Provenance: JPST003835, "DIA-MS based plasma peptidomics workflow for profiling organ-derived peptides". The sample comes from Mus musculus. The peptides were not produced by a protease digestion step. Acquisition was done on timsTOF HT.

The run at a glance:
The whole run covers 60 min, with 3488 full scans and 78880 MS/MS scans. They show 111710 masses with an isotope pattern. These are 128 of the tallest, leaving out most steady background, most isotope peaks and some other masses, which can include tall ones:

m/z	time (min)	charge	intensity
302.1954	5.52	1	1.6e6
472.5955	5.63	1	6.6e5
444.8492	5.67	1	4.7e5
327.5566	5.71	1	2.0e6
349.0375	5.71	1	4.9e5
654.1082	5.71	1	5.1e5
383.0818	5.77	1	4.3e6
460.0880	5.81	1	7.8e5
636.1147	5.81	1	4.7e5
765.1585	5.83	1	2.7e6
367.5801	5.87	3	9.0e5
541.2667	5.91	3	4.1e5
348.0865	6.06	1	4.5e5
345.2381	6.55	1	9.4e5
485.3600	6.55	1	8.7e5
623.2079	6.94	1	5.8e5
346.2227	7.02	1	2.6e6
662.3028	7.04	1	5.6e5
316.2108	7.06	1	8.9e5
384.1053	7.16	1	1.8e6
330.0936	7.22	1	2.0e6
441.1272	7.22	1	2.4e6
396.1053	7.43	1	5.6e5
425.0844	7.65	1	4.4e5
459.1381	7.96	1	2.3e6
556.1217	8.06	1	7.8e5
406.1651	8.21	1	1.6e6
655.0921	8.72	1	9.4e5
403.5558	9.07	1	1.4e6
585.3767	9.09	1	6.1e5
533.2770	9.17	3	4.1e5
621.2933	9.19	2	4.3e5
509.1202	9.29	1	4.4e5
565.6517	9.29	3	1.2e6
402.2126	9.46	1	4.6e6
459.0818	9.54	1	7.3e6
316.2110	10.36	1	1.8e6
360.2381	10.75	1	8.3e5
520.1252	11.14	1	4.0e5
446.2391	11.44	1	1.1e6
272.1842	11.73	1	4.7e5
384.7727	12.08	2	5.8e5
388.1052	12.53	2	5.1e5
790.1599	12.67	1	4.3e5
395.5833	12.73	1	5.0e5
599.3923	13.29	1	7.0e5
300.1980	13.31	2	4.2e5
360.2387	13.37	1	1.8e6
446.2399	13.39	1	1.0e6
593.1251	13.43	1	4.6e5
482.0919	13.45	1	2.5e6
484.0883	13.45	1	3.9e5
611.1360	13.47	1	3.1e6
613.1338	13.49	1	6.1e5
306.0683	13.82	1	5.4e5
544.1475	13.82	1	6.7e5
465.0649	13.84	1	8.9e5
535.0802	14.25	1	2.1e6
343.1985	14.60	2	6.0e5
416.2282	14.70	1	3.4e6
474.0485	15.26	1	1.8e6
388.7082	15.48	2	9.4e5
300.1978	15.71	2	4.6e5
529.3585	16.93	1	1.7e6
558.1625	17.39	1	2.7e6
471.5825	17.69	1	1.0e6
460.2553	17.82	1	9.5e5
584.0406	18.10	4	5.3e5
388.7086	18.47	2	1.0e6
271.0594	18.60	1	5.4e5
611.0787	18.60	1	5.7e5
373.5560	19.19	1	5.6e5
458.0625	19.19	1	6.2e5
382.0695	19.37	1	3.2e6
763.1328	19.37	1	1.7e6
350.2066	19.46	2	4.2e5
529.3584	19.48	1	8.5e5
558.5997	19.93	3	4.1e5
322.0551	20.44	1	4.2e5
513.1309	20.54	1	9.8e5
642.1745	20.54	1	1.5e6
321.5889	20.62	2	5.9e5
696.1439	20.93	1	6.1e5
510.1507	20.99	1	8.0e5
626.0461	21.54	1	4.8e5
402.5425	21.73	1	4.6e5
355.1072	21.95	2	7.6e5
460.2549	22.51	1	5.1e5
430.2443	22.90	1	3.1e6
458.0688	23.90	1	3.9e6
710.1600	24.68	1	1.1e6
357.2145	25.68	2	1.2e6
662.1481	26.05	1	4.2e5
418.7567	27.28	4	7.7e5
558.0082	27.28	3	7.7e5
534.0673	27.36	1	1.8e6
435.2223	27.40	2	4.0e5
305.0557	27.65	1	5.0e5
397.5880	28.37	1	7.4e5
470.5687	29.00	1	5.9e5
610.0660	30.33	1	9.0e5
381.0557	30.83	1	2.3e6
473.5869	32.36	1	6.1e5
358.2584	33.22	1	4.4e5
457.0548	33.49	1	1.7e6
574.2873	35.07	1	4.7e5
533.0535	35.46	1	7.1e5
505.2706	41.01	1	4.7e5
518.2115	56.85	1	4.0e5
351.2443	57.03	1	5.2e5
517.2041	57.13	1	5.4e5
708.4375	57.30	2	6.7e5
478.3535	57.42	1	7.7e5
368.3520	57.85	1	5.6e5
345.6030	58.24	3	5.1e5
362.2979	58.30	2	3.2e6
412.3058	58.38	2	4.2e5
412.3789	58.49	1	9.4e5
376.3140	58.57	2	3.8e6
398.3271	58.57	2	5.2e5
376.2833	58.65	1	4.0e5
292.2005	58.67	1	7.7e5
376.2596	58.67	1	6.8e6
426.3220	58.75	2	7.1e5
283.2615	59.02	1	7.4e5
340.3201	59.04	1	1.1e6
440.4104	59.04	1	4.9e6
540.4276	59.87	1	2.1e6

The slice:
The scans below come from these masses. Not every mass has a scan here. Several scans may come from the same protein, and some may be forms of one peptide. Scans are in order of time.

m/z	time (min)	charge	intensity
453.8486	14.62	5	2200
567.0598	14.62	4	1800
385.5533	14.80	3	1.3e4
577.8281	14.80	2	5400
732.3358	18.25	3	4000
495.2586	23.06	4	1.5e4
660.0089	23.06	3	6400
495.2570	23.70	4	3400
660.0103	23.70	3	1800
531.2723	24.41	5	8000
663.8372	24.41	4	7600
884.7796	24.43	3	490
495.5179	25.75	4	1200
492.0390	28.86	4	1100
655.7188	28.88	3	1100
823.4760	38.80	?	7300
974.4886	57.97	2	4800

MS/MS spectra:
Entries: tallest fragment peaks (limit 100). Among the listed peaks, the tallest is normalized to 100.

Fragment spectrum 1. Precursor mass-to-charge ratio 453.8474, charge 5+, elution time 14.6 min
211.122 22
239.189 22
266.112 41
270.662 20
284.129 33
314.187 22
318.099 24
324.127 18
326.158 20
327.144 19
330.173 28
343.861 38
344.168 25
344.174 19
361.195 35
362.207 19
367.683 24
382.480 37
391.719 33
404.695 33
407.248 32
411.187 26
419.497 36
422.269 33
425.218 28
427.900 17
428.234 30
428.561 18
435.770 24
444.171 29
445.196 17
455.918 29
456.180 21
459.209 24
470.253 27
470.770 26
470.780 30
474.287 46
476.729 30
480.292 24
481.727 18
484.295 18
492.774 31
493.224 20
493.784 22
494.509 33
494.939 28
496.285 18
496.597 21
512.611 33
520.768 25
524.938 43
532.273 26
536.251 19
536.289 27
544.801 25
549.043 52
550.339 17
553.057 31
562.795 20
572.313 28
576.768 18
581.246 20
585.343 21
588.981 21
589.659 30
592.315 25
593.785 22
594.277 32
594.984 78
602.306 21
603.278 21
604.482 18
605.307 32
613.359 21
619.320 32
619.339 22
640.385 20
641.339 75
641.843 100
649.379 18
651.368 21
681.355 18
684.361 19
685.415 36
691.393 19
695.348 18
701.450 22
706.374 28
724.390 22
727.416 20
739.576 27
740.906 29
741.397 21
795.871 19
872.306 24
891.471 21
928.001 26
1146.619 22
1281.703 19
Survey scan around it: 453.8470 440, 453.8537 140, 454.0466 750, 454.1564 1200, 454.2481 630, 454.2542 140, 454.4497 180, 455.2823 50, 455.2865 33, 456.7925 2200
What each peak is: 361.195 (y2), 474.287 (y3), 701.450 (y5), 641.339 (y10²⁺), 427.900 (y10³⁺), 740.906 (y12²⁺), 891.471 (y15²⁺), 484.295 (b5), 492.774 (b10²⁺), 344.174 (y2-NH3), 585.343 (y4-NH3), 470.770 (y7-H2O²⁺), 641.843 (y10²⁺+i)
Possible sequences:
  GLNKAETAAKHGEEQVKIWR | 0.90

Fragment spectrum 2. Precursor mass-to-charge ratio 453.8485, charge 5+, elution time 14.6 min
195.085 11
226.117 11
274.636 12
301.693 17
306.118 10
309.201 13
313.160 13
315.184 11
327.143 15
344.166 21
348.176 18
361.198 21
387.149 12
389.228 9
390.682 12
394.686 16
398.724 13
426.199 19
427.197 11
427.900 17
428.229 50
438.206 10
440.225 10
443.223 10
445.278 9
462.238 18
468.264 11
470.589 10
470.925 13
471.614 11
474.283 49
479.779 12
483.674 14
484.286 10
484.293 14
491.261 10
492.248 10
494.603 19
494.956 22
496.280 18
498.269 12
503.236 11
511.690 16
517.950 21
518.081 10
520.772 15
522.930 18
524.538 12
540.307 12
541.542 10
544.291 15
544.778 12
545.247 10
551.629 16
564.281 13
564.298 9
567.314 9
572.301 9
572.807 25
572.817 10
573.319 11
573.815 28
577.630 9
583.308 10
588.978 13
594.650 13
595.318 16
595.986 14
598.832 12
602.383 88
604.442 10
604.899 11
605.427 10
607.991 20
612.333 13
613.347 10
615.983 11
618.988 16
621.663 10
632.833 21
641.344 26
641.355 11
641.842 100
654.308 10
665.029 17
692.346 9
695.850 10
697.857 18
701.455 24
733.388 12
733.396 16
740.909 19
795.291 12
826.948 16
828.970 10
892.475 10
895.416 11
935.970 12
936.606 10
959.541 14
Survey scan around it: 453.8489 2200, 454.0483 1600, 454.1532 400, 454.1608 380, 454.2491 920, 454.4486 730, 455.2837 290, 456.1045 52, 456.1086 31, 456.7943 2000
Same precursor as scan 1 and at about the same time. Recurring here: scan 1's b5, y2, y3, y5, y10²⁺, y10³⁺ and y12²⁺.
What each peak is: 361.198 (y2), 474.283 (y3), 602.383 (y4), 301.693 (y4²⁺), 701.455 (y5), 479.779 (y7²⁺), 544.291 (y8²⁺), 572.807 (y9²⁺), 641.344 (y10²⁺), 427.900 (y10³⁺), 470.589 (y11³⁺), 740.909 (y12²⁺), 517.950 (y13³⁺), 826.948 (y14²⁺), 551.629 (y14³⁺), 594.650 (y15³⁺), 484.286 (b5), 344.166 (y2-NH3), 564.298 (y9-NH3²⁺), 632.833 (y10-NH3²⁺), 595.318 (b6-H2O), 387.149 (int EEQ), 443.223 (int NKAE), 470.925 (y11³⁺+i)
Possible sequences:
  GLNKAETAAKHGEEQVKIWR | 0.99

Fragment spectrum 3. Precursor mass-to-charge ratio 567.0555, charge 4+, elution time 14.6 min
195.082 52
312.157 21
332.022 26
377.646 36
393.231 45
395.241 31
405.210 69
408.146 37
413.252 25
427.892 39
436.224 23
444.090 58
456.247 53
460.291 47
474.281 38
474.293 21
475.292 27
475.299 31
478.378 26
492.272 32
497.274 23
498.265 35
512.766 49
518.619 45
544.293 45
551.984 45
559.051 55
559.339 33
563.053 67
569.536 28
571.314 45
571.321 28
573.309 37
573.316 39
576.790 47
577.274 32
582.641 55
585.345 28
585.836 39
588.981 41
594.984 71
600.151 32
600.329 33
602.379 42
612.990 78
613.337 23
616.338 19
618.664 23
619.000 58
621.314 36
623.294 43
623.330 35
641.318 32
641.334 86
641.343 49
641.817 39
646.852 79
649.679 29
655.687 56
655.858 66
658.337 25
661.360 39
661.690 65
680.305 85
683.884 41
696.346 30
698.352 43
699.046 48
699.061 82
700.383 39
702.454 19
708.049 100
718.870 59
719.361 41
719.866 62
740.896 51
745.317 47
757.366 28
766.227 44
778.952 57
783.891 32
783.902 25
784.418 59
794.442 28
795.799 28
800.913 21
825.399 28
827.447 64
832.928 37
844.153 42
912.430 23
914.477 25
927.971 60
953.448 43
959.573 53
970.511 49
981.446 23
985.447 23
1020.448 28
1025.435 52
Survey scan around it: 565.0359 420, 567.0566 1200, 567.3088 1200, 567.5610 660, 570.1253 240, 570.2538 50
The same neutral mass as scan 1, at another charge and at about the same time. Recurring here: that scan's y3, y10²⁺, y10³⁺ and y12²⁺.
What each peak is: 474.281 (y3), 602.379 (y4), 544.293 (y8²⁺), 641.334 (y10²⁺), 427.892 (y10³⁺), 740.896 (y12²⁺), 699.046 (y18³⁺), 413.252 (b4), 613.337 (b6), 718.870 (b14²⁺), 585.345 (y4-NH3), 395.241 (b4-H2O)
Possible sequences:
  GLNKAETAAKHGEEQVKIWR | 0.90

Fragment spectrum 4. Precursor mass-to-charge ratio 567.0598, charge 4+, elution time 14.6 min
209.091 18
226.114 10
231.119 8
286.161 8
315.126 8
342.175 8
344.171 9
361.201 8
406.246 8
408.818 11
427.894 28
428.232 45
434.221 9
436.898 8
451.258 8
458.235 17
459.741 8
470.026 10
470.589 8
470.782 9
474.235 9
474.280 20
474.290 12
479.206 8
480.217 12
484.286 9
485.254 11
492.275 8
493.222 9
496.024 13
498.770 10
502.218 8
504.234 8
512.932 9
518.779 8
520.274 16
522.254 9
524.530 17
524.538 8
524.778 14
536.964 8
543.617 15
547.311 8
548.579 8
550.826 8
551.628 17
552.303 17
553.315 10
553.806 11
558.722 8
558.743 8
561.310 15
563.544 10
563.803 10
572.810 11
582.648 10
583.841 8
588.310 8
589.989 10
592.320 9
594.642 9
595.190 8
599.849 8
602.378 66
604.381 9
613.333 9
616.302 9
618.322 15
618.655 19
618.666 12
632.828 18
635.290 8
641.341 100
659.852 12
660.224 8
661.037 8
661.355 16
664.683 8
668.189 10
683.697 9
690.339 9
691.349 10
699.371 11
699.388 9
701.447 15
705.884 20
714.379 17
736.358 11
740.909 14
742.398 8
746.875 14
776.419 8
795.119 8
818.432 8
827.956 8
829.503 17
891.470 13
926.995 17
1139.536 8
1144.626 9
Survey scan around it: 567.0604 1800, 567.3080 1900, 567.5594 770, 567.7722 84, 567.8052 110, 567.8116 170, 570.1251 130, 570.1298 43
The same neutral mass as scan 2, in a different charge state and at about the same time. Recurring here: scan 2's y5, y9²⁺, y10²⁺, y10³⁺, y11³⁺, y12²⁺, y14³⁺ and y15³⁺.
What each peak is: 361.201 (y2), 474.280 (y3), 602.378 (y4), 701.447 (y5), 829.503 (y6), 1144.626 (y9), 572.810 (y9²⁺), 641.341 (y10²⁺), 427.894 (y10³⁺), 470.589 (y11³⁺), 740.909 (y12²⁺), 776.419 (y13²⁺), 551.628 (y14³⁺), 891.470 (y15²⁺), 594.642 (y15³⁺), 926.995 (y16²⁺), 618.322 (y16³⁺), 661.037 (y17³⁺), 496.024 (y17⁴⁺), 524.530 (y18⁴⁺), 484.286 (b5), 613.333 (b6), 714.379 (b7), 561.310 (b11²⁺), 522.254 (b15³⁺), 344.171 (y2-NH3), 563.803 (y9-H2O²⁺), 632.828 (y10-NH3²⁺), 818.432 (y14-NH3²⁺), 552.303 (b11-H2O²⁺), 524.778 (y18⁴⁺+i), 618.655 (y16³⁺+i)
Possible sequences:
  GLNKAETAAKHGEEQVKIWR | 0.99

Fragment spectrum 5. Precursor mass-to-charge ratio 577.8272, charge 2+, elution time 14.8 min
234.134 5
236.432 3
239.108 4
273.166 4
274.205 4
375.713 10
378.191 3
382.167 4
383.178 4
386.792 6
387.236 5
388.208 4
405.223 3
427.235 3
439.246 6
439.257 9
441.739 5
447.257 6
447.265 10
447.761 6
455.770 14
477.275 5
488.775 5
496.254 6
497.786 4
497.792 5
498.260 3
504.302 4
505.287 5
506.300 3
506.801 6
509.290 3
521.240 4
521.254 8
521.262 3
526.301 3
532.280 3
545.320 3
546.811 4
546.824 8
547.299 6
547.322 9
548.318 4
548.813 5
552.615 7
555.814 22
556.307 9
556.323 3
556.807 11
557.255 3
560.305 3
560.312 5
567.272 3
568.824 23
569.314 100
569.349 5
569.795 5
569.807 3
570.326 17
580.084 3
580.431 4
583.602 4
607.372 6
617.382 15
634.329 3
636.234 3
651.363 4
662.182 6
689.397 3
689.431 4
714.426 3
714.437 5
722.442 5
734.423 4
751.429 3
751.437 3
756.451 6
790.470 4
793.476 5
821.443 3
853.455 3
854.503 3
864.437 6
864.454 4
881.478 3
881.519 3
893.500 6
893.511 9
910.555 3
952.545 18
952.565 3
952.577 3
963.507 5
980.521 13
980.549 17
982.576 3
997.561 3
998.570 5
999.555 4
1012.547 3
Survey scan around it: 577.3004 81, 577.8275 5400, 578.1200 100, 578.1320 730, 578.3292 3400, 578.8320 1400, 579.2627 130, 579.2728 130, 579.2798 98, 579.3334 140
What each peak is: 405.223 (y3), 504.302 (y4), 617.382 (y5), 910.555 (y7), 455.770 (y7²⁺), 506.300 (y8²⁺), 382.167 (b3), 651.363 (b5), 375.713 (b6²⁺), 881.478 (b7), 980.521 (b8), 388.208 (y3-NH3), 756.451 (y6-NH3), 893.511 (y7-NH3), 447.257 (y7-NH3²⁺), 497.786 (y8-NH3²⁺), 521.240 (b4-NH3), 634.329 (b5-NH3), 864.437 (b7-NH3), 963.507 (b8-NH3), 952.545 (a8), 568.824 (precursor-H2O²⁺), 569.314 (precursor-NH3²⁺), 447.761 (y7-NH3²⁺+i)
Possible sequences:
  (ac)-TTHRLVMVR | 0.99

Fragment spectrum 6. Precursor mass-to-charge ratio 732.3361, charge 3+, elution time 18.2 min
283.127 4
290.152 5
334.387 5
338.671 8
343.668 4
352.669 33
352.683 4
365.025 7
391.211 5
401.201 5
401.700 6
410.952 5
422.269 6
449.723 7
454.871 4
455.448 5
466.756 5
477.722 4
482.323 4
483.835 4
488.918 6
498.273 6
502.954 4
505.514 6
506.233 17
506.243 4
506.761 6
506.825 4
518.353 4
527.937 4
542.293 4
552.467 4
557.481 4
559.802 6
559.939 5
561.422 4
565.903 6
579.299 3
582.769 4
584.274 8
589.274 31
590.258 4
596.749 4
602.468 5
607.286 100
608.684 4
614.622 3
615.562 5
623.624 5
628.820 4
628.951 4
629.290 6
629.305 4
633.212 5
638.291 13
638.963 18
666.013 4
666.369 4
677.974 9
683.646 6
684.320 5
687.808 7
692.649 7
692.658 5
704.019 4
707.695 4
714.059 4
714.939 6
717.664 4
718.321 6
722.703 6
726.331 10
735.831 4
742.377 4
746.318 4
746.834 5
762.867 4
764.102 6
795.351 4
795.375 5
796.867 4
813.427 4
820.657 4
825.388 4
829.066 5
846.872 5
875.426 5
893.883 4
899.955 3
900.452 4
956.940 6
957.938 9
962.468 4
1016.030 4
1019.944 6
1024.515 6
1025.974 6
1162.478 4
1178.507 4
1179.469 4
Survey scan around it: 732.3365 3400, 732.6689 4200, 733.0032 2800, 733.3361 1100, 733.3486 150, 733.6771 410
What each peak is: 283.127 (y2), 825.388 (y6), 477.722 (y7²⁺), 746.318 (y12²⁺), 1019.944 (y17²⁺), 391.211 (b3), 506.233 (b4), 607.286 (b5), 352.669 (b6²⁺), 401.201 (b7²⁺), 449.723 (b8²⁺), 956.940 (b16²⁺), 893.883 (y15-H2O²⁺), 589.274 (b5-H2O), 590.258 (b5-NH3), 343.668 (b6-H2O²⁺), 726.331 (precursor-H2O³⁺)
Possible sequences:
  RSFDTPPPPMDEKHNYYT | 0.99

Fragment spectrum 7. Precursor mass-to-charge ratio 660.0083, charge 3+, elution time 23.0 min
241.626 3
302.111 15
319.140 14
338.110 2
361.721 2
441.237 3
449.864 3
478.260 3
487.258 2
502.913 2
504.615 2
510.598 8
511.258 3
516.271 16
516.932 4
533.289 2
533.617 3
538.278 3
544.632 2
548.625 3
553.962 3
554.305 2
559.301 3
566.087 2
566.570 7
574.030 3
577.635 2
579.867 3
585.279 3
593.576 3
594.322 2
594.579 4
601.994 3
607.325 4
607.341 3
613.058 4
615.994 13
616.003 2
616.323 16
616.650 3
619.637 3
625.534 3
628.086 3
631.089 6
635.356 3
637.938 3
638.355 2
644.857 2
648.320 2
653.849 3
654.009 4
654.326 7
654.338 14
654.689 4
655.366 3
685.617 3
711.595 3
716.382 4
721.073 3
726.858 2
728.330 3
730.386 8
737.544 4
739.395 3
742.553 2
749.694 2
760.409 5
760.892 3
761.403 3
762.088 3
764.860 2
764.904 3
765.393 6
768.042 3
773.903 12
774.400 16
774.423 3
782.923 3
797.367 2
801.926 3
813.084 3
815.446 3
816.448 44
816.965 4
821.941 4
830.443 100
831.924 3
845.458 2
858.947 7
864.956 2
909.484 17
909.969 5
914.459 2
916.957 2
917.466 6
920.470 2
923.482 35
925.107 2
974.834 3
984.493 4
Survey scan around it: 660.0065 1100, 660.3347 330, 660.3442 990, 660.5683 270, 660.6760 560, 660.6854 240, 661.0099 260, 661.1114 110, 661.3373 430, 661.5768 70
What each peak is: 319.140 (y2), 538.278 (b4), 441.237 (b7²⁺), 730.386 (b12²⁺), 773.903 (b13²⁺), 830.443 (b14²⁺), 923.482 (b15²⁺), 302.111 (y2-NH3), 858.947 (y14-NH3²⁺), 764.904 (b13-H2O²⁺), 765.393 (b13-NH3²⁺), 821.941 (b14-NH3²⁺), 654.009 (precursor-H2O³⁺), 654.326 (precursor-NH3³⁺), 774.400 (b13²⁺+i)
Possible sequences:
  (ac)-TTHRLVMVRHGESLWN | 0.90

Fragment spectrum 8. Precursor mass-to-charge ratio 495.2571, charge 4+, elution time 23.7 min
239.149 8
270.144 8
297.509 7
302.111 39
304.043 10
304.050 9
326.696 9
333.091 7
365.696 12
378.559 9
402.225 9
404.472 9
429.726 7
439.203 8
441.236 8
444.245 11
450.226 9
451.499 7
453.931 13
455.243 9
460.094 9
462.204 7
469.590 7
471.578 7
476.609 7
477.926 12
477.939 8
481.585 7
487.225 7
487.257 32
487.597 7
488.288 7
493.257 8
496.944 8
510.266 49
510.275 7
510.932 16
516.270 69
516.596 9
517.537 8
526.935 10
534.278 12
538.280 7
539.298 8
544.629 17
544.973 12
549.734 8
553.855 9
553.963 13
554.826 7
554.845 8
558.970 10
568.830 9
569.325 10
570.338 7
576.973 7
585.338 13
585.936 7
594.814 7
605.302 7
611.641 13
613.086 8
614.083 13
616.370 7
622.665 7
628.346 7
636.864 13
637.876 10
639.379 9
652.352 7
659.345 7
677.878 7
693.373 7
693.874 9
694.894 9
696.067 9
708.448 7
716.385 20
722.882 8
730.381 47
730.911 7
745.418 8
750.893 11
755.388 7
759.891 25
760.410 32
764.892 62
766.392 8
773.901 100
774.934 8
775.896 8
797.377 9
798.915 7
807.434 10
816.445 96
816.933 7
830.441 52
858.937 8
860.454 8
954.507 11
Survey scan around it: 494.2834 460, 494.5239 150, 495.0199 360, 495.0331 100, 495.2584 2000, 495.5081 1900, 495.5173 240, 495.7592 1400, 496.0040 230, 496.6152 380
Same neutral mass as scan 7, in a different charge state. Recurring here: that scan's b4, b7²⁺, b12²⁺, b13²⁺ and b14²⁺.
What each peak is: 798.915 (y13²⁺), 538.280 (b4), 441.236 (b7²⁺), 568.830 (b9²⁺), 444.245 (b11³⁺), 730.381 (b12²⁺), 487.257 (b12³⁺), 773.901 (b13²⁺), 516.270 (b13³⁺), 830.441 (b14²⁺), 553.963 (b14³⁺), 302.111 (y2-NH3), 858.937 (y14-NH3²⁺), 628.346 (b10-H2O²⁺), 764.892 (b13-H2O²⁺), 510.275 (a4)
Possible sequences:
  (ac)-TTHRLVMVRHGESLWN | 0.90

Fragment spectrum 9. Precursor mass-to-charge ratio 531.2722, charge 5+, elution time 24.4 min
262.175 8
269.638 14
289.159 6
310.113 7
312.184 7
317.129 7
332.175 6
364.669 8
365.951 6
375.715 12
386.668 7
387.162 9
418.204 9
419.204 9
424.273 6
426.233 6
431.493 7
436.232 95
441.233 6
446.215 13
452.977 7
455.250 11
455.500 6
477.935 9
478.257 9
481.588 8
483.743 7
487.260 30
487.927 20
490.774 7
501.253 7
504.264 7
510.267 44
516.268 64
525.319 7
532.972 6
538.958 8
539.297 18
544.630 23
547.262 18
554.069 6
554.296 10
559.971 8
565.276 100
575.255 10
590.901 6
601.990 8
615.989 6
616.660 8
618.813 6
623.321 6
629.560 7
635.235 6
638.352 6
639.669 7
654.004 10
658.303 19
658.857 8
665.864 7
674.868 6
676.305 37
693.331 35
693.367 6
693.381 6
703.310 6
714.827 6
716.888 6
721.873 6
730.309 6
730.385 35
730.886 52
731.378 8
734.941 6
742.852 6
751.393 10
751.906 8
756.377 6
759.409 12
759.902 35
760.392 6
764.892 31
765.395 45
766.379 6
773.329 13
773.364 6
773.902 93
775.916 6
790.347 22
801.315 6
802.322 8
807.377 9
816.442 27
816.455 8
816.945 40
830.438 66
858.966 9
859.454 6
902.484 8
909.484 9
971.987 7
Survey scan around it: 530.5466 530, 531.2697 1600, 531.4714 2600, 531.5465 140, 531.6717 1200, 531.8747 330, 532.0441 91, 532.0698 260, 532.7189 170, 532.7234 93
Relative to scan 7, the neutral mass is about 674.32 Da heavier. Shared peaks include scan 7's b7²⁺, b12²⁺, b13²⁺ and b14²⁺.
What each peak is: 436.232 (y3), 565.276 (y4), 693.331 (y5), 807.377 (y6), 269.638 (b4²⁺), 375.715 (b6²⁺), 441.233 (b7²⁺), 490.774 (b8²⁺), 665.864 (b11²⁺), 730.385 (b12²⁺), 487.260 (b12³⁺), 773.902 (b13²⁺), 516.268 (b13³⁺), 830.438 (b14²⁺), 615.989 (b15³⁺), 654.004 (b16³⁺), 419.204 (y3-NH3), 547.262 (y4-H2O), 676.305 (y5-NH3), 790.347 (y6-NH3), 721.873 (b12-NH3²⁺), 764.892 (b13-H2O²⁺), 765.395 (b13-NH3²⁺), 971.987 (b16-NH3²⁺), 730.886 (b12²⁺+i)
Possible sequences:
  (ac)-TTHRLVMVRHGESLWNQENRF | 0.99

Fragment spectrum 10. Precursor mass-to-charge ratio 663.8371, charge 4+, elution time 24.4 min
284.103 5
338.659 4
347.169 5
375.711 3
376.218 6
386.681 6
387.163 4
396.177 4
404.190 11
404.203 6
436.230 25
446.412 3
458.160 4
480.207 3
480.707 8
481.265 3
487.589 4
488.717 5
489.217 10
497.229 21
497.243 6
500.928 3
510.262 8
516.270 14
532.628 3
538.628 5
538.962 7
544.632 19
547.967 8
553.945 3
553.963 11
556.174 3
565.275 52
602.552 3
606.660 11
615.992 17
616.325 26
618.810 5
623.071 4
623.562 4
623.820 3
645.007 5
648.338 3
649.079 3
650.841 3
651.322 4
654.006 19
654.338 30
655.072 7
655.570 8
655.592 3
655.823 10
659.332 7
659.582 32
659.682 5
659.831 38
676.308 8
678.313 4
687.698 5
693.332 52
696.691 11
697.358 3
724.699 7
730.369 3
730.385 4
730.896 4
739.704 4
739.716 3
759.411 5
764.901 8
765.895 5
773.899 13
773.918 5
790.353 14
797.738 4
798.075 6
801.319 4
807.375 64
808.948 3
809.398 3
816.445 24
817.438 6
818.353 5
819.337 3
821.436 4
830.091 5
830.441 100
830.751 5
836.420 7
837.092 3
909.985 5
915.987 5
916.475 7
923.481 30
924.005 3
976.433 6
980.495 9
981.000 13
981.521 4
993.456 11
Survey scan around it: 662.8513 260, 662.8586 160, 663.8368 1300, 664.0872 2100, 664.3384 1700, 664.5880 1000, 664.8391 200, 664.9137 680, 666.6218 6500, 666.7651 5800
The same neutral mass as scan 9, at another charge and at about the same time. Shared peaks include scan 9's b13³⁺, b14²⁺, b15³⁺, b16³⁺, y3, y4, y5 and y6.
What each peak is: 436.230 (y3), 565.275 (y4), 693.332 (y5), 347.169 (y5²⁺), 807.375 (y6), 404.190 (y6²⁺), 993.456 (y7), 497.229 (y7²⁺), 837.092 (y20³⁺), 730.385 (b12²⁺), 773.899 (b13²⁺), 516.270 (b13³⁺), 830.441 (b14²⁺), 553.963 (b14³⁺), 923.481 (b15²⁺), 615.992 (b15³⁺), 980.495 (b16²⁺), 654.006 (b16³⁺), 696.691 (b17³⁺), 739.704 (b18³⁺), 676.308 (y5-NH3), 338.659 (y5-NH3²⁺), 790.353 (y6-NH3), 976.433 (y7-NH3), 488.717 (y7-NH3²⁺), 764.901 (b13-H2O²⁺), 821.436 (b14-H2O²⁺), 659.332 (precursor-H2O⁴⁺), 659.582 (precursor-NH3⁴⁺), 616.325 (b15³⁺+i), 654.338 (b16³⁺+i), 659.831 (precursor-NH3⁴⁺+i), 981.000 (b16²⁺+i)
Possible sequences:
  (ac)-TTHRLVMVRHGESLWNQENRF | 0.90

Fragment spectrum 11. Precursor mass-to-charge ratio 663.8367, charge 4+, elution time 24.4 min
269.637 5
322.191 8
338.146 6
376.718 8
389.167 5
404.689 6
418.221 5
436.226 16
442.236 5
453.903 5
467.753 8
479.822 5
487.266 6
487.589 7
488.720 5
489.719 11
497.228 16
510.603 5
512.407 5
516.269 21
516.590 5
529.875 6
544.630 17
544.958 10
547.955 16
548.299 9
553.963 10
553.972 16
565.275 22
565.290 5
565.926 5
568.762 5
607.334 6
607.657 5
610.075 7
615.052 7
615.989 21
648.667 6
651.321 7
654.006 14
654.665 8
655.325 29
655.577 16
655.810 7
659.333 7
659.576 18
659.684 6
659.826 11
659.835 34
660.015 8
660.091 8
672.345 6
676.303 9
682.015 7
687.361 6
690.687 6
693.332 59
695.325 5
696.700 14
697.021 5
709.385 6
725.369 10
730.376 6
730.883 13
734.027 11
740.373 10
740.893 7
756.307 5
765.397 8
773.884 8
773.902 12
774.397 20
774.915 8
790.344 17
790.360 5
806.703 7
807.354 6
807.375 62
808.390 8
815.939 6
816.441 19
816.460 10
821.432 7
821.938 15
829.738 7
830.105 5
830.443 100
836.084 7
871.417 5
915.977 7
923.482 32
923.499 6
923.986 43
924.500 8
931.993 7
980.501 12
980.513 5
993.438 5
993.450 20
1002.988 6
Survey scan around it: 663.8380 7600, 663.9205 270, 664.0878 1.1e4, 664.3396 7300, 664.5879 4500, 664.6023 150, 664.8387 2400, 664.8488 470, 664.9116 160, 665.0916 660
The same precursor as scan 10 and at about the same time. The peaks in common include scan 10's b16³⁺, b17³⁺, y3, y4, y5, y6, y7 and y7²⁺.
What each peak is: 322.191 (y2), 436.226 (y3), 565.275 (y4), 693.332 (y5), 807.375 (y6), 993.450 (y7), 497.228 (y7²⁺), 269.637 (b4²⁺), 730.376 (b12²⁺), 487.266 (b12³⁺), 773.902 (b13²⁺), 516.269 (b13³⁺), 830.443 (b14²⁺), 553.963 (b14³⁺), 923.482 (b15²⁺), 615.989 (b15³⁺), 980.501 (b16²⁺), 654.006 (b16³⁺), 696.700 (b17³⁺), 418.221 (y3-H2O), 676.303 (y5-NH3), 790.344 (y6-NH3), 488.720 (y7-NH3²⁺), 765.397 (b13-NH3²⁺), 821.432 (b14-H2O²⁺), 821.938 (b14-NH3²⁺), 659.333 (precursor-H2O⁴⁺), 659.576 (precursor-NH3⁴⁺), 659.826 (precursor-NH3⁴⁺+i), 774.397 (b13²⁺+i), 923.986 (b15²⁺+i)
Possible sequences:
  (ac)-TTHRLVMVRHGESLWNQENRF | 0.99

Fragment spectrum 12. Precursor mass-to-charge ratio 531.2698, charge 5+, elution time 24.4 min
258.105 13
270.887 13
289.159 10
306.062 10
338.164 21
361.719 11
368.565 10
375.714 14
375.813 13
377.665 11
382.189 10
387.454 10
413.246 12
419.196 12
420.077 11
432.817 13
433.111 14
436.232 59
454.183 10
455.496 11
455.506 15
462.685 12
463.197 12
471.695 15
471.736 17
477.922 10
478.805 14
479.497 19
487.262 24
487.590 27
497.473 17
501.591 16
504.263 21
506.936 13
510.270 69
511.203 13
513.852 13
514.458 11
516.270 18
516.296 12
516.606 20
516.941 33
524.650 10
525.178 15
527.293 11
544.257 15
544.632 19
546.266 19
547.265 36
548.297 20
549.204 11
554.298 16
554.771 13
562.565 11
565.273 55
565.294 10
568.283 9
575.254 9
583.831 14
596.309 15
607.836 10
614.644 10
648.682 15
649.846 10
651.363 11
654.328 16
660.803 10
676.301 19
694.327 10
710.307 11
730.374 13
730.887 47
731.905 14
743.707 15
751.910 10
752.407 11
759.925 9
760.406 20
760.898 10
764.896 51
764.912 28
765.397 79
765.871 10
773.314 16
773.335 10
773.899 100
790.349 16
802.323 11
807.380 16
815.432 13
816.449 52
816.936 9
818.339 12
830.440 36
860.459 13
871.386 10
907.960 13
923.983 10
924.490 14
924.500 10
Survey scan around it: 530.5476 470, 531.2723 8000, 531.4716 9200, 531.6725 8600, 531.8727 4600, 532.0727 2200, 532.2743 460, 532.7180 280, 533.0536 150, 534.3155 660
The same neutral mass as scan 11, at another charge and at about the same time. Shared peaks include that scan's b12²⁺, b12³⁺, b13²⁺, b13³⁺, b14²⁺, y3, y4 and y6.
What each peak is: 436.232 (y3), 565.273 (y4), 807.380 (y6), 651.363 (b5), 375.714 (b6²⁺), 730.374 (b12²⁺), 487.262 (b12³⁺), 773.899 (b13²⁺), 516.270 (b13³⁺), 830.440 (b14²⁺), 419.196 (y3-NH3), 547.265 (y4-H2O), 676.301 (y5-NH3), 338.164 (y5-H2O²⁺), 790.349 (y6-NH3), 764.896 (b13-H2O²⁺), 765.397 (b13-NH3²⁺), 516.606 (b13³⁺+i), 516.941 (b13³⁺+2i)
Possible sequences:
  (ac)-TTHRLVMVRHGESLWNQENRF | 0.90

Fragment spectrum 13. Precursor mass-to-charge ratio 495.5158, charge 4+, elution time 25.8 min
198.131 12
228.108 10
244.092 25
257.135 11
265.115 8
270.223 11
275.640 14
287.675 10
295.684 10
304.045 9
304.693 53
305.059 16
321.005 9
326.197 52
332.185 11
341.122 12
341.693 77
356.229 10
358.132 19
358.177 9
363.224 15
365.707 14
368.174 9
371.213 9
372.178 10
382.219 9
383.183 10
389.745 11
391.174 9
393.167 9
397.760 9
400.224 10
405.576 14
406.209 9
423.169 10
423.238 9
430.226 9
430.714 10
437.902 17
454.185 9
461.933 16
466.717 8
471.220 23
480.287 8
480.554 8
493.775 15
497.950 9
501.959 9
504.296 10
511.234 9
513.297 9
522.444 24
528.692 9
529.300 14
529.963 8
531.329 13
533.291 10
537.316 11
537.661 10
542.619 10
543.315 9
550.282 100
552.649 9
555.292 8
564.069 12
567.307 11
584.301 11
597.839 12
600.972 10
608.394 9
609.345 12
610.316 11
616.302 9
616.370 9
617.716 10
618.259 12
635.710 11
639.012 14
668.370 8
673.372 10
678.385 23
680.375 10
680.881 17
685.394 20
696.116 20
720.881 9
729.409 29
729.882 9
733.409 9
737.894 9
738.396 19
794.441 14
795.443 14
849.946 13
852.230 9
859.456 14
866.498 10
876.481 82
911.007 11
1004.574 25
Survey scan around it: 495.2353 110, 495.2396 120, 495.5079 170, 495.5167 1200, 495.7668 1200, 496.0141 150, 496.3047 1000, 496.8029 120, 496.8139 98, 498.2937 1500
What each peak is: 550.282 (y4), 275.640 (y4²⁺), 678.385 (y5), 876.481 (y7), 1004.574 (y8), 680.375 (y11²⁺), 737.894 (y12²⁺), 794.441 (y13²⁺), 529.963 (y13³⁺), 859.456 (y7-NH3), 430.226 (y7-NH3²⁺), 493.775 (y8-H2O²⁺), 849.946 (y14-H2O²⁺), 356.229 (int NLK), 471.220 (int LDQN), 513.297 (int KPMR)
Possible sequences:
  VYELDQNLKPTKPMRF | 0.90

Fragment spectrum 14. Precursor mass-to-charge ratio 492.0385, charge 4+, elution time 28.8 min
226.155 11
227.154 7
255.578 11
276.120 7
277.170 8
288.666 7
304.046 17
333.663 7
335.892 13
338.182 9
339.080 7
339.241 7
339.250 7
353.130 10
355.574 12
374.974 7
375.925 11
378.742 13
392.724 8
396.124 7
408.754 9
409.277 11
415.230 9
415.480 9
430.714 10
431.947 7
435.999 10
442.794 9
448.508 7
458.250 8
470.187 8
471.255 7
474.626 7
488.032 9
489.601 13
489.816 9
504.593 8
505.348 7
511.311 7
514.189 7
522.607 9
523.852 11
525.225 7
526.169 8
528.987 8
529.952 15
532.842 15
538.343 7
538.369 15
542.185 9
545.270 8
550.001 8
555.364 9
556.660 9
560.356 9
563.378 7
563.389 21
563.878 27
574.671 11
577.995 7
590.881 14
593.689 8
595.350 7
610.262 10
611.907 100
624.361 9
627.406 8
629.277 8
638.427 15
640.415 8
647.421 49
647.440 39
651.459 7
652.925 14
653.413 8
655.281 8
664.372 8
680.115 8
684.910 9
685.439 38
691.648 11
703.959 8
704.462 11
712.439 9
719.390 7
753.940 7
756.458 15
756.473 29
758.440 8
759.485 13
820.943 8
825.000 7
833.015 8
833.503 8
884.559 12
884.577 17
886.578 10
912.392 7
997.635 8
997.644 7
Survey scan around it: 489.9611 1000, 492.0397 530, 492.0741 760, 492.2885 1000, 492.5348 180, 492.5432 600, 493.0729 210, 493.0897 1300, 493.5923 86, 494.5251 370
What each peak is: 685.439 (y6), 756.473 (y7), 378.742 (y7²⁺), 884.559 (y8), 442.794 (y8²⁺), 997.644 (y9), 563.378 (y10²⁺), 375.925 (y10³⁺), 611.907 (y11²⁺), 647.421 (y12²⁺), 431.947 (y12³⁺), 703.959 (y13²⁺), 833.015 (y15²⁺), 593.689 (y16³⁺), 759.485 (y14-H2O²⁺), 542.185 (b4-NH3), 655.281 (b5-NH3), 339.241 (int PKI), 538.369 (int PKIKA), 704.462 (y13²⁺+i)
Possible sequences:
  WNEEIAPKIKAGQRVLI | 0.99

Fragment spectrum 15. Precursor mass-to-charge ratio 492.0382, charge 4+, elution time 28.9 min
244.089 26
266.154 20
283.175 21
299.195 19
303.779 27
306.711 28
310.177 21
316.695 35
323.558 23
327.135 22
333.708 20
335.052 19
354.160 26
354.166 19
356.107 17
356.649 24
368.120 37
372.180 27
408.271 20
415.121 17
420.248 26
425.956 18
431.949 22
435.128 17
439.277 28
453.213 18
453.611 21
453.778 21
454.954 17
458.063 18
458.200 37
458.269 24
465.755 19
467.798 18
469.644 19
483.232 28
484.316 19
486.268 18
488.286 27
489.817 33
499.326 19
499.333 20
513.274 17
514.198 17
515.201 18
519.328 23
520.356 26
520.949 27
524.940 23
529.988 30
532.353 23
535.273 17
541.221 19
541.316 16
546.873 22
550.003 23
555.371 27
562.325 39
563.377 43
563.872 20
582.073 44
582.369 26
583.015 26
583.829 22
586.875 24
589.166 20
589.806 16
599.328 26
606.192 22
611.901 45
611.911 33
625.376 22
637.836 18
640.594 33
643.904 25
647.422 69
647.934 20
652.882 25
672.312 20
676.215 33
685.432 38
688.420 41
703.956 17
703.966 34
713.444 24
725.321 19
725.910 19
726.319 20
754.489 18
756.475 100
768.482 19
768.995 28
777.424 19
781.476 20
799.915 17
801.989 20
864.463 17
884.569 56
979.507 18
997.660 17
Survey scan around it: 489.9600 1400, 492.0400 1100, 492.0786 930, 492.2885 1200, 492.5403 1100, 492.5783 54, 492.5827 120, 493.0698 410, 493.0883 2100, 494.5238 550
The same precursor as scan 14 and at about the same time. Shared peaks include that scan's y7, y8, y9, y10²⁺, y11²⁺, y12²⁺, y12³⁺ and y13²⁺.
What each peak is: 685.432 (y6), 756.475 (y7), 884.569 (y8), 997.660 (y9), 499.333 (y9²⁺), 563.377 (y10²⁺), 611.901 (y11²⁺), 408.271 (y11³⁺), 647.422 (y12²⁺), 431.949 (y12³⁺), 703.966 (y13²⁺), 469.644 (y13³⁺), 768.482 (y14²⁺), 672.312 (b5), 725.321 (b6-H2O), 726.319 (b6-NH3)
Possible sequences:
  WNEEIAPKIKAGQRVLI | 0.99

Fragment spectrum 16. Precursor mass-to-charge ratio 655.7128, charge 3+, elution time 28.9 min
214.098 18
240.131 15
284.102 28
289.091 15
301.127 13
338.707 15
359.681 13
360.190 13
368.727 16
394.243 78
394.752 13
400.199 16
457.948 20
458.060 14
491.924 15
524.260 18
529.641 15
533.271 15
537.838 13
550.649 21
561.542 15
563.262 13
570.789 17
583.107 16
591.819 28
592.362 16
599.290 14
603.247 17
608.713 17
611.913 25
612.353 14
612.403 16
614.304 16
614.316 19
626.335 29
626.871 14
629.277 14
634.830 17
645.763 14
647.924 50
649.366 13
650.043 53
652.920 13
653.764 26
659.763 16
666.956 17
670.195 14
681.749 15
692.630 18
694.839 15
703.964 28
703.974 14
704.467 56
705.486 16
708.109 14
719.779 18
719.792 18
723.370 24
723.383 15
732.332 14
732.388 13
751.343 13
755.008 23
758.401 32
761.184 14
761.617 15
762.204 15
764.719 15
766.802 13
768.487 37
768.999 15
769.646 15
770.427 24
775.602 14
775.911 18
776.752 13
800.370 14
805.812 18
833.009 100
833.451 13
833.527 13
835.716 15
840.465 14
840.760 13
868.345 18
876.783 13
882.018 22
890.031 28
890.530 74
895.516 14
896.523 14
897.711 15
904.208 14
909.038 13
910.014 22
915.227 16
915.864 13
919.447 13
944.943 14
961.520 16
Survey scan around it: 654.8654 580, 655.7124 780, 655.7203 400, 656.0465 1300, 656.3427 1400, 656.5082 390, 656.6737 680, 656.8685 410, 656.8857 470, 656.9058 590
What each peak is: 703.964 (y13²⁺), 768.487 (y14²⁺), 833.009 (y15²⁺), 890.031 (y16²⁺), 301.127 (b2), 284.102 (b2-NH3), 650.043 (precursor-NH3³⁺)
Possible sequences:
  WNEEIAPKIKAGQRVLI | 0.90

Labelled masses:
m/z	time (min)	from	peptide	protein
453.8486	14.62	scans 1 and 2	GLNKAETAAKHGEEQVKIWR	Pgam2
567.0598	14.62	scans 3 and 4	GLNKAETAAKHGEEQVKIWR	Pgam2
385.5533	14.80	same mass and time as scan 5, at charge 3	(ac)-TTHRLVMVR	Pgam2
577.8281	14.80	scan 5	(ac)-TTHRLVMVR	Pgam2
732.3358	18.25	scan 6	RSFDTPPPPMDEKHNYYT	Pgam2
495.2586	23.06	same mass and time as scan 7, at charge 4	(ac)-TTHRLVMVRHGESLWN	Pgam2
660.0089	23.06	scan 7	(ac)-TTHRLVMVRHGESLWN	Pgam2
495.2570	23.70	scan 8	(ac)-TTHRLVMVRHGESLWN	Pgam2
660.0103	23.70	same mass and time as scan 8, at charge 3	(ac)-TTHRLVMVRHGESLWN	Pgam2
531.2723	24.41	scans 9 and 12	(ac)-TTHRLVMVRHGESLWNQENRF	Pgam2
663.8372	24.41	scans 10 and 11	(ac)-TTHRLVMVRHGESLWNQENRF	Pgam2
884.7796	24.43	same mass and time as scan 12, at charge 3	(ac)-TTHRLVMVRHGESLWNQENRF	Pgam2
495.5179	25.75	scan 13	VYELDQNLKPTKPMRF	Pgam2
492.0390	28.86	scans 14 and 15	WNEEIAPKIKAGQRVLI	Pgam2
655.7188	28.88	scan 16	WNEEIAPKIKAGQRVLI	Pgam2
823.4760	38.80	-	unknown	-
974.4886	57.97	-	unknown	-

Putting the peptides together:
- Scans 1, 2, 3, 4, 5, 6, 7, 8, 9, 10, 11, 12, 13, 14, 15 and 16: 7 peptides of Phosphoglycerate mutase 2 (Pgam2, O70250). These scans cover residues 2-22, 97-134, 167-183 and 217-232 of its 253 residues.